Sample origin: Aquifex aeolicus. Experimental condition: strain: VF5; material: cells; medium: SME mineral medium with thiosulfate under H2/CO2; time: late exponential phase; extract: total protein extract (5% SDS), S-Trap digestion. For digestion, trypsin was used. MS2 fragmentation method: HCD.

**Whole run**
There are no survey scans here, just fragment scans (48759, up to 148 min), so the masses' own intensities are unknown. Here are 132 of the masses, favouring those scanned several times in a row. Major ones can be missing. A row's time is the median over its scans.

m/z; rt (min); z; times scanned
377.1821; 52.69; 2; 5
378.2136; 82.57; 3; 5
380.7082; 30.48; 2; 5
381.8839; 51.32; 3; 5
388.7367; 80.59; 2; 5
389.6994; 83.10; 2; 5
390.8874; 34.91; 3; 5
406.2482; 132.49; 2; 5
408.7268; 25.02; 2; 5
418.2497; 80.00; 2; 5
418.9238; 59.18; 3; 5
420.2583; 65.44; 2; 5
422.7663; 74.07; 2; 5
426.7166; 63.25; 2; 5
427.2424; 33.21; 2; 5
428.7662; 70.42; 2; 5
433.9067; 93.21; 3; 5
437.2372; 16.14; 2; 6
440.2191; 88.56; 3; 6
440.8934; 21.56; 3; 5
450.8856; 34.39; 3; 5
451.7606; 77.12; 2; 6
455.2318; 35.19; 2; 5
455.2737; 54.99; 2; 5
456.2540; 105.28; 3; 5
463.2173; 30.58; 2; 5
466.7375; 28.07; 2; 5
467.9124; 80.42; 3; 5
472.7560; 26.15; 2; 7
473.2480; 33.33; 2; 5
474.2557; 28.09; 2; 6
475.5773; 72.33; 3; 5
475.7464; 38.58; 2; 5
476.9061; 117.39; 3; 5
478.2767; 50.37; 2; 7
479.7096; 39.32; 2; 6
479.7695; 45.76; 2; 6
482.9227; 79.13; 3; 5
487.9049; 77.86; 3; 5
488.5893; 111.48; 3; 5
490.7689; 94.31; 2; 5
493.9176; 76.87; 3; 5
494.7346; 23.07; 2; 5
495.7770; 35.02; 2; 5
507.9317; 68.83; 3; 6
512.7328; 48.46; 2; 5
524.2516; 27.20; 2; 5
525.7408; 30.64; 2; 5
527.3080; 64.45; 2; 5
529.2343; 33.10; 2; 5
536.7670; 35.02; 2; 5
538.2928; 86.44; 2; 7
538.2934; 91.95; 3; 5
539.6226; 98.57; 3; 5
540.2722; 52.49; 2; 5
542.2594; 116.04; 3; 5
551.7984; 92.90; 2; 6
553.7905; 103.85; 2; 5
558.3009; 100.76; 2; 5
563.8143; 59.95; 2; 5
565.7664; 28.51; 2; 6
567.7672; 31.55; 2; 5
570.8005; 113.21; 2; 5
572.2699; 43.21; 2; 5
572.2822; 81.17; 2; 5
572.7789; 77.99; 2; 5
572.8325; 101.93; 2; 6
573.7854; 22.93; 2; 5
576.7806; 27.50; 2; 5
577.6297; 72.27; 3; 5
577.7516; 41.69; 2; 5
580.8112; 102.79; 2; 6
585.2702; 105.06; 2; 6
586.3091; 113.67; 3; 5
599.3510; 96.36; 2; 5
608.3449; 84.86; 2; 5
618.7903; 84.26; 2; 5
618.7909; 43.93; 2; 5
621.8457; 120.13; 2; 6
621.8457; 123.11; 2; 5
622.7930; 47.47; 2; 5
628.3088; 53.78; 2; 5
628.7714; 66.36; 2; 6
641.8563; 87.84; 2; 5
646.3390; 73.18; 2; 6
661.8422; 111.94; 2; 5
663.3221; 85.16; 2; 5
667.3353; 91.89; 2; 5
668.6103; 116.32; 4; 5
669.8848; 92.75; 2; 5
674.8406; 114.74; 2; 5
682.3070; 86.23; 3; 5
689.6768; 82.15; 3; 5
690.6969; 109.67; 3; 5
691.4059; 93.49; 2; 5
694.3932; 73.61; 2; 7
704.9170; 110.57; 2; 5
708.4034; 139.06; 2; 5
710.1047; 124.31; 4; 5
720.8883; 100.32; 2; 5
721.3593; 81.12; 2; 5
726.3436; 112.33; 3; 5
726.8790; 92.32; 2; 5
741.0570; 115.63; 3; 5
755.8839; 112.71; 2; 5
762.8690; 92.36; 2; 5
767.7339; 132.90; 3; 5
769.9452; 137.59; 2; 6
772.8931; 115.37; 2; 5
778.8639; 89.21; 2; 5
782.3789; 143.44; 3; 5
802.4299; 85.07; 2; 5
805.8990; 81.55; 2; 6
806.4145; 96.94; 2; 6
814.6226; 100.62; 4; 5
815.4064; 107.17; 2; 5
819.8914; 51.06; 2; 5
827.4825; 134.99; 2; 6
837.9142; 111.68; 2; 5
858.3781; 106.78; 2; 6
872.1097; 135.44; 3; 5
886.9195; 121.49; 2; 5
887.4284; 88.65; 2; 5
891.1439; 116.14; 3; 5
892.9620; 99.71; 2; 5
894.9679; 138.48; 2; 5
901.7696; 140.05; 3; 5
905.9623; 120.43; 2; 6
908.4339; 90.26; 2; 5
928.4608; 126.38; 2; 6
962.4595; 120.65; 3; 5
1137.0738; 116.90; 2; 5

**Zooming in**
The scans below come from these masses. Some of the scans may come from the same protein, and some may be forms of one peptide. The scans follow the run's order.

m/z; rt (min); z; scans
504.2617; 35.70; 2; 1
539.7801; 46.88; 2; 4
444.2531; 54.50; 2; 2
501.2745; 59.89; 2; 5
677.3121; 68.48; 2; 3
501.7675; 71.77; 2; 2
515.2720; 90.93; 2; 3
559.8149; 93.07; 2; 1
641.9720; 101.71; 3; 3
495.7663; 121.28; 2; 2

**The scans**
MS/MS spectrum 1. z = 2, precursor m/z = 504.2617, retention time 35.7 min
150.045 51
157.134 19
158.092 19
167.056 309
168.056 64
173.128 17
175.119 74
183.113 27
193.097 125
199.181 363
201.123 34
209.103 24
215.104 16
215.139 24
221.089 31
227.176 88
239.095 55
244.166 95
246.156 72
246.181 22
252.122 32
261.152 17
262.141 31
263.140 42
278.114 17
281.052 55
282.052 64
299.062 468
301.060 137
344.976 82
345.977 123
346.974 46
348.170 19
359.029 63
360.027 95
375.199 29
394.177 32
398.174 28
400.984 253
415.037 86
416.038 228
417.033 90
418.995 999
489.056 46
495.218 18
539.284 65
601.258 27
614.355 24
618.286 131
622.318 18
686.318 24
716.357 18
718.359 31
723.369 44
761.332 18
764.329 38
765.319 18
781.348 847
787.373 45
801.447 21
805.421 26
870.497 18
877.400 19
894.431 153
Shortlist: {"IIYNEEAR": "99%"}
Peaks accounted for:
- y(1), 175.119
- y(2), 246.156
- y(3), 375.199
- y(5), 618.286
- y(6), 781.348
- y(7), 894.431
- b(2), 227.176
- y(1)-NH3, 158.092
- y(5)-NH3, 601.258
- y(6)-NH3, 764.329
- y(7)-NH3, 877.400
- a(2), 199.181

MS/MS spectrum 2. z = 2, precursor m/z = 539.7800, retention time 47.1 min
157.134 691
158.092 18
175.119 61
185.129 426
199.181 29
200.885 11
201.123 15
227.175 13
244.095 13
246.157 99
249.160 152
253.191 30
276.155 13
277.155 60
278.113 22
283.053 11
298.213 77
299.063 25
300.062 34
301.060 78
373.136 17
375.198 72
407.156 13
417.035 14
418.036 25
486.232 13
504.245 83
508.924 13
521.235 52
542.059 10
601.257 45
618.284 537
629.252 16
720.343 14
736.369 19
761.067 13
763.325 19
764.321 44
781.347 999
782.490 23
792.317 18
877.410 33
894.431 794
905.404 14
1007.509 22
Compared with scan 1, the neutral mass is about 71.04 Da heavier. Recurring here: scan 1's y(1), y(2), y(3), y(5), y(6) and y(7). Shifted by that mass: that scan's b(2) to 298.213 (b(3) here).
Shortlist: {"AIIYNEEAR": "99%"}
Peaks accounted for:
- y(1), 175.119
- y(2), 246.157
- y(3), 375.198
- y(4), 504.245
- y(5), 618.284
- y(6), 781.347
- y(7), 894.431
- y(8), 1007.509
- b(2), 185.129
- b(3), 298.213
- y(1)-NH3, 158.092
- y(4)-H2O, 486.232
- y(5)-NH3, 601.257
- y(6)-NH3, 764.321
- y(7)-NH3, 877.410
- a(2), 157.134
- int II-CO, 199.181
- int II, 227.175
- int NE, 244.095
- int IY-CO, 249.160
- int IY, 277.155
- int YN, 278.113
- int NEE, 373.136
- int YNE, 407.156

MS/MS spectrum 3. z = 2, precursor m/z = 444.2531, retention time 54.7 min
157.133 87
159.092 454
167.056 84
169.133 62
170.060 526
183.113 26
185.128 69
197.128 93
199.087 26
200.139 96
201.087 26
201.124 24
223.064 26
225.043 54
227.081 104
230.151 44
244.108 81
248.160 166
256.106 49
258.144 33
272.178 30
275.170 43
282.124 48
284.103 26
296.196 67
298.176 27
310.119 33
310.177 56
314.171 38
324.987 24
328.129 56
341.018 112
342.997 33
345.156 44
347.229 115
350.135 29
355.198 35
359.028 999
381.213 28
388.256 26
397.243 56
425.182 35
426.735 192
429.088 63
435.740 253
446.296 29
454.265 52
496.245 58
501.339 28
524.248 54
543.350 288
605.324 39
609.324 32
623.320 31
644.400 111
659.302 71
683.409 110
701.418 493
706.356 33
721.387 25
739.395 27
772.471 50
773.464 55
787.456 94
Shortlist: {"WGTPVVTK": "99%"}
Peaks accounted for:
- y(2), 248.160
- y(3), 347.229
- y(4), 446.296
- y(5), 543.350
- y(5)^2, 272.178
- y(6), 644.400
- y(7), 701.418
- b(2), 244.108
- b(3), 345.156
- y(2)-H2O, 230.151
- y(7)-H2O, 683.409
- prec-NH3^2, 435.740
- int PVV, 296.196
- int TPV, 298.176
- int GTPV, 355.198
- int TPVV, 397.243
- immonium W, 159.092

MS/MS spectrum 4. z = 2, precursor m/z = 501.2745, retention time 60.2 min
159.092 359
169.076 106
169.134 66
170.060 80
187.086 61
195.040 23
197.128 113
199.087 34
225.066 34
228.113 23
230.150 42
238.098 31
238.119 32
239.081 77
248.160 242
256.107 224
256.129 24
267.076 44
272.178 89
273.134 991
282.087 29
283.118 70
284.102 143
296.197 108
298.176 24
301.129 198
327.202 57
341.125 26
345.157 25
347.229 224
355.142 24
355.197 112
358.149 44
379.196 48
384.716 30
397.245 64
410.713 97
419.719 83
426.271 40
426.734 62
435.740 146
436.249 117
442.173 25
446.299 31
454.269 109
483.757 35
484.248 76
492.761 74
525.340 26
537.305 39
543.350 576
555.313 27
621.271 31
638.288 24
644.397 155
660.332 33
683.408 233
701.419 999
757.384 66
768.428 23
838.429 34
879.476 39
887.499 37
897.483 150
Compared with scan 3, this peptide measures about 114.04 Da heavier. Shared peaks include that scan's y(2), y(3), y(4), y(5), y(5)^2, y(6) and y(7). Moved by the same mass: that scan's b(2) to 358.149 (b(3) here).
Shortlist: {"NWGTPVVTK": "99%"}
Peaks accounted for:
- y(2), 248.160
- y(3), 347.229
- y(4), 446.299
- y(5), 543.350
- y(5)^2, 272.178
- y(6), 644.397
- y(7), 701.419
- y(8), 887.499
- b(2), 301.129
- b(3), 358.149
- y(2)-H2O, 230.150
- y(5)-H2O, 525.340
- y(7)-H2O, 683.408
- y(8)-NH3^2, 435.740
- b(2)-H2O, 283.118
- b(2)-NH3, 284.102
- b(3)-NH3, 341.125
- b(4)-NH3, 442.173
- b(6)-NH3, 638.288
- a(2), 273.134
- prec-NH3^2, 492.761
- int PV-CO, 169.134
- int PV, 197.128
- int GTP-H2O, 238.119
- int GTP, 256.129
- int PVV, 296.197
- int TPV, 298.176
- int WGT, 345.157
- int GTPV, 355.197
- int TPVV, 397.245
- immonium W, 159.092

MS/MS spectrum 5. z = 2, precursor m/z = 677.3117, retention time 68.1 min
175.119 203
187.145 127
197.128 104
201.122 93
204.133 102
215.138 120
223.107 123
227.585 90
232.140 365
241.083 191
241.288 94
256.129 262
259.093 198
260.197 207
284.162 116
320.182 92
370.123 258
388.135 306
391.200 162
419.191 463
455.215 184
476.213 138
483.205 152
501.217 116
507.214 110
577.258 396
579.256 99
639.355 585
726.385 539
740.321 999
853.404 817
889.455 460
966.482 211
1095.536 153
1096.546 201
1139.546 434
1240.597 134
Shortlist: {"EEEIIYTEDGR": "99%"}
Peaks accounted for:
- y(1), 175.119
- y(2), 232.140
- y(4), 476.213
- y(5), 577.258
- y(6), 740.321
- y(7), 853.404
- y(8), 966.482
- y(9), 1095.536
- b(2), 259.093
- b(3), 388.135
- b(4), 501.217
- b(2)-H2O, 241.083
- b(3)-H2O, 370.123
- b(4)-H2O, 483.205
- y(9) isotope, 1096.546
Another precursor seems to contribute: ITSYYSPGGPGVR/2 at m/z 677.34, with b(2) 215.138, y(7) 639.355, y(8) 726.385, y(9) 889.455, y(11) 1139.546, y(12) 1240.597

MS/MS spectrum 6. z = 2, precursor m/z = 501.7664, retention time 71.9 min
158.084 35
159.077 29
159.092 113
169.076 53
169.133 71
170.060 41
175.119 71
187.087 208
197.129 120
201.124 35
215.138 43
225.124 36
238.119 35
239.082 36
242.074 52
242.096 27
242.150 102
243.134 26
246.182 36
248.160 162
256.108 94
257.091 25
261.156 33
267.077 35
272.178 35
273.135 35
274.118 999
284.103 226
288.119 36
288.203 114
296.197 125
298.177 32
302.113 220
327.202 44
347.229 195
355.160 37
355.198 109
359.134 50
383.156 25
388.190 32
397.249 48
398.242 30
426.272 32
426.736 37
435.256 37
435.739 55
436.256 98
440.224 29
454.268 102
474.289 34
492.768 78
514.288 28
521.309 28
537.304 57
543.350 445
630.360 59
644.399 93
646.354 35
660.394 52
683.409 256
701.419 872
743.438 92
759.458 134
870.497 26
Against scan 4, this peptide measures about 0.98 Da heavier. Recurring here: that scan's y(2), y(3), y(5), y(5)^2, y(6) and y(7). Shifted by that mass: that scan's b(2) to 302.113, b(3) to 359.134.
Shortlist: {"N(+0.98)WGTPVVTK": "98%"}
Peaks accounted for:
- y(2), 248.160
- y(3), 347.229
- y(5), 543.350
- y(5)^2, 272.178
- y(6), 644.399
- y(7), 701.419
- b(2), 302.113
- b(3), 359.134
- y(4)-NH3^2, 215.138
- y(7)-H2O, 683.409
- y(8)-NH3^2, 435.739
- b(2)-H2O, 284.103
- a(2), 274.118
- int GT, 159.077
- int PV-CO, 169.133
- int PV, 197.129
- int VT, 201.124
- int PVV, 296.197
- int TPV, 298.177
- int GTPV, 355.198
- immonium W, 159.092

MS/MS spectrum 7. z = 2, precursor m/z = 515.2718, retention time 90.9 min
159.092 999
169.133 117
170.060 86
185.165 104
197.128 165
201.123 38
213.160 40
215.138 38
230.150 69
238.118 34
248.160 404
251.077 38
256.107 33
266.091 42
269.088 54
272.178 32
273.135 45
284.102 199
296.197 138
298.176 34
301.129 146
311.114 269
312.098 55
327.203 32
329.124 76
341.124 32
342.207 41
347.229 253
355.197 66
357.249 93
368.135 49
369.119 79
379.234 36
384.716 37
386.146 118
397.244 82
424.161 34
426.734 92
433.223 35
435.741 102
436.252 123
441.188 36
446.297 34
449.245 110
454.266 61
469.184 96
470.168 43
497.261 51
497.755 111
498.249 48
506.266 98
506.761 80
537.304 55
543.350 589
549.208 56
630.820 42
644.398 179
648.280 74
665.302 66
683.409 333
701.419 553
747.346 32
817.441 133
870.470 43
Relative to scan 4, this peptide measures about 27.99 Da heavier. Shared peaks include that scan's y(2), y(3), y(4), y(5), y(5)^2, y(6) and y(7). Shifted by that mass: scan 4's b(2) to 329.124, b(3) to 386.146.
Shortlist: {"(+27.99)-NWGTPVVTK": "70%", "something else": "30%"}
Peaks accounted for:
- y(2), 248.160
- y(3), 347.229
- y(4), 446.297
- y(5), 543.350
- y(5)^2, 272.178
- y(6), 644.398
- y(7), 701.419
- b(2), 329.124
- b(3), 386.146
- y(2)-H2O, 230.150
- y(4)-NH3^2, 215.138
- y(7)-H2O, 683.409
- y(7)-H2O^2, 342.207
- y(8)-NH3, 870.470
- y(8)-NH3^2, 435.741
- b(2)-H2O, 311.114
- b(2)-NH3, 312.098
- b(3)-H2O, 368.135
- b(3)-NH3, 369.119
- b(4)-H2O, 469.184
- b(4)-NH3, 470.168
- b(6)-H2O, 665.302
- a(2), 301.129
- prec-H2O^2, 506.266
- prec-NH3^2, 506.761
- int PV-CO, 169.133
- int PV, 197.128
- int VT, 201.123
- int PVV, 296.197
- int TPV, 298.176
- int GTPV, 355.197
- int TPVV, 397.244
- immonium W, 159.092

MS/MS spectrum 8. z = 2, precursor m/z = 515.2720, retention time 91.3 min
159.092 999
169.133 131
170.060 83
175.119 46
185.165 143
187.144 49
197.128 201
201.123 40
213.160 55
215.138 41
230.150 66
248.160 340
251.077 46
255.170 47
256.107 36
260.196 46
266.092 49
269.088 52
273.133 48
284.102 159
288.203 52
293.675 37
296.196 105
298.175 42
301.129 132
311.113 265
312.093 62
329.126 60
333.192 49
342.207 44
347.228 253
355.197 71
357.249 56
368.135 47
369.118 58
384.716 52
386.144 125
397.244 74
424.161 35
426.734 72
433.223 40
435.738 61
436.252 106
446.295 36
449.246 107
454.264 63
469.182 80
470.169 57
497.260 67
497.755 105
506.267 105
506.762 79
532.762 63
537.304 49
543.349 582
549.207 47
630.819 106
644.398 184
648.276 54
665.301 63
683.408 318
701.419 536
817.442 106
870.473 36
Against scan 4, the neutral mass is about 28.00 Da heavier. Recurring here: scan 4's y(2), y(3), y(4), y(5), y(6) and y(7). Moved by the same mass: scan 4's b(2) to 329.126, b(3) to 386.144.
Shortlist: {"(+27.99)-NWGTPVVTK": "75%", "something else": "25%"}
Peaks accounted for:
- y(2), 248.160
- y(3), 347.228
- y(4), 446.295
- y(5), 543.349
- y(6), 644.398
- y(7), 701.419
- b(2), 329.126
- b(3), 386.144
- y(2)-H2O, 230.150
- y(4)-NH3^2, 215.138
- y(7)-H2O, 683.408
- y(7)-H2O^2, 342.207
- y(8)-NH3, 870.473
- y(8)-NH3^2, 435.738
- b(2)-H2O, 311.113
- b(3)-H2O, 368.135
- b(3)-NH3, 369.118
- b(4)-H2O, 469.182
- b(4)-NH3, 470.169
- b(6)-H2O, 665.301
- a(2), 301.129
- prec-H2O^2, 506.267
- prec-NH3^2, 506.762
- int PV-CO, 169.133
- int PV, 197.128
- int VT, 201.123
- int PVV, 296.196
- int TPV, 298.175
- int GTPV, 355.197
- int TPVV, 397.244
- immonium W, 159.092

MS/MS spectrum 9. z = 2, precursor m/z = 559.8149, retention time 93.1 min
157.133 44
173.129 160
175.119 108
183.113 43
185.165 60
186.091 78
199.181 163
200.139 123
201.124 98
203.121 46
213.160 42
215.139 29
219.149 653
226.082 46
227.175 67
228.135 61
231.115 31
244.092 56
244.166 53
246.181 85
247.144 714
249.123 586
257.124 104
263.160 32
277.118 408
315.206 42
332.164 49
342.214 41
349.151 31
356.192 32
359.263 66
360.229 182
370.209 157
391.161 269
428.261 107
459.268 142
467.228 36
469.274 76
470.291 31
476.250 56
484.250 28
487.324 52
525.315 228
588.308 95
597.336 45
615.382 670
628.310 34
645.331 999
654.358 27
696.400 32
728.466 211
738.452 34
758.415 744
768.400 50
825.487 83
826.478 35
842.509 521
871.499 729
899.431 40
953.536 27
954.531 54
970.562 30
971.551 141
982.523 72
Shortlist: {"FENIGAQLVK": "99%"}
Peaks accounted for:
- y(2), 246.181
- y(3), 359.263
- y(4), 487.324
- y(6), 615.382
- y(7), 728.466
- y(8), 842.509
- y(9), 971.551
- b(2), 277.118
- b(3), 391.161
- y(8)-NH3, 825.487
- y(9)-H2O, 953.536
- y(9)-NH3, 954.531
- a(2), 249.123
- int GAQ, 257.124
- int NIGA, 356.192
- int IGAQ, 370.209
Another precursor seems to contribute: FVILGEGQVR/2 at m/z 559.32, with y(1) 175.119, b(2) 247.144, b(3) 360.229, y(4) 459.268, y(5) 588.308, y(6) 645.331, y(7) 758.415, y(8) 871.499, y(9) 970.562

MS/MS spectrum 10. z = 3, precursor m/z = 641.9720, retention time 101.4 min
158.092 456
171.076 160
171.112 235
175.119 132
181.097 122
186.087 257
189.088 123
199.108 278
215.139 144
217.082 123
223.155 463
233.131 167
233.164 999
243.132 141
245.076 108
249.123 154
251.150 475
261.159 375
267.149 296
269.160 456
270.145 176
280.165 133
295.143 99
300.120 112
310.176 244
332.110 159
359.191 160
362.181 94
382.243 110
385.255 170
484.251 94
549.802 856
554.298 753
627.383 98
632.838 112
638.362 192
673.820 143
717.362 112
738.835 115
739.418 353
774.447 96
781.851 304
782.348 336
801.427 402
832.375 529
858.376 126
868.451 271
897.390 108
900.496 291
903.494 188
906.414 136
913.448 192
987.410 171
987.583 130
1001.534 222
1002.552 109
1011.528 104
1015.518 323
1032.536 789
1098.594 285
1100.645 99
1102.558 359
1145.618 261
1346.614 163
Shortlist: {"IFTSEDESFEGKPFYK": "99%"}
Peaks accounted for:
- y(2), 310.176
- y(4), 554.298
- y(6), 739.418
- y(7), 868.451
- y(8), 1015.518
- y(9), 1102.558
- y(11), 1346.614
- y(11)^2, 673.820
- y(13)^2, 781.851
- y(14)^2, 832.375
- b(2), 261.159
- y(15)-NH3^2, 897.390
- a(2), 233.164
- int SED, 332.110
- y(13)^2 isotope, 782.348

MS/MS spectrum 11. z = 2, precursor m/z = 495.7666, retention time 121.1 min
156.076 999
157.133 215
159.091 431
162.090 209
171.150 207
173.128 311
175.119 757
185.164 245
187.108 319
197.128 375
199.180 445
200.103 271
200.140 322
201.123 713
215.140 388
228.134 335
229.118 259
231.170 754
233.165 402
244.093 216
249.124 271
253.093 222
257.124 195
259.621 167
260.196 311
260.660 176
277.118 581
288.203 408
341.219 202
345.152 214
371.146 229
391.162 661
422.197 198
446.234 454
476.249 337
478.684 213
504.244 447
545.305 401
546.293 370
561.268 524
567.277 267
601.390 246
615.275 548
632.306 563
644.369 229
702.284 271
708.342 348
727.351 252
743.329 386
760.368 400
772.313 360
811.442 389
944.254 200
Relative to scan 9, this peptide measures about 128.10 Da lighter. Recurring here: that scan's b(2) and b(3). Shifted by that mass: scan 9's y(3) to 231.170 (y(2) here).
Shortlist: {"FENIGAQLV": "99%"}
Peaks accounted for:
- y(2), 231.170
- b(2), 277.118
- b(3), 391.162
- b(4), 504.244
- b(5), 561.268
- b(6), 632.306
- b(7), 760.368
- y(3)-H2O, 341.219
- b(6)-NH3, 615.275
- b(7)-NH3, 743.329
- a(2), 249.124
- a(4), 476.249
- int GAQ, 257.124

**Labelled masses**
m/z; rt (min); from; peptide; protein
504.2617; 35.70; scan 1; IIYNEEAR; groEL
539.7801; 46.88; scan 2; AIIYNEEAR; groEL
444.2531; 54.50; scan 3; WGTPVVTK; groEL
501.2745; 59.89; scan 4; NWGTPVVTK; groEL
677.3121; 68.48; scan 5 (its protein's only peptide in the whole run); EEEIIYTEDGR; uvrC (rests on one peptide)
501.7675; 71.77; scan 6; N(+0.98)WGTPVVTK; groEL
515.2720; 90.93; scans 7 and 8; (+27.99)-NWGTPVVTK (uncertain); groEL, if the peptide is right
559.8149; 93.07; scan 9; FENIGAQLVK; groEL
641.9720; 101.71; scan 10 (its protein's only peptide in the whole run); IFTSEDESFEGKPFYK; aq_450 (rests on one peptide)
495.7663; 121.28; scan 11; FENIGAQLV; groEL

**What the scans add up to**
- Scans 1, 2, 3, 4, 6, 9 and 11: 6 peptides of Chaperonin GroEL (groEL, O67943). These scans cover residues 5-13, 43-51 and 66-75 of its 545 residues. Scans 7 and 8 may belong here too.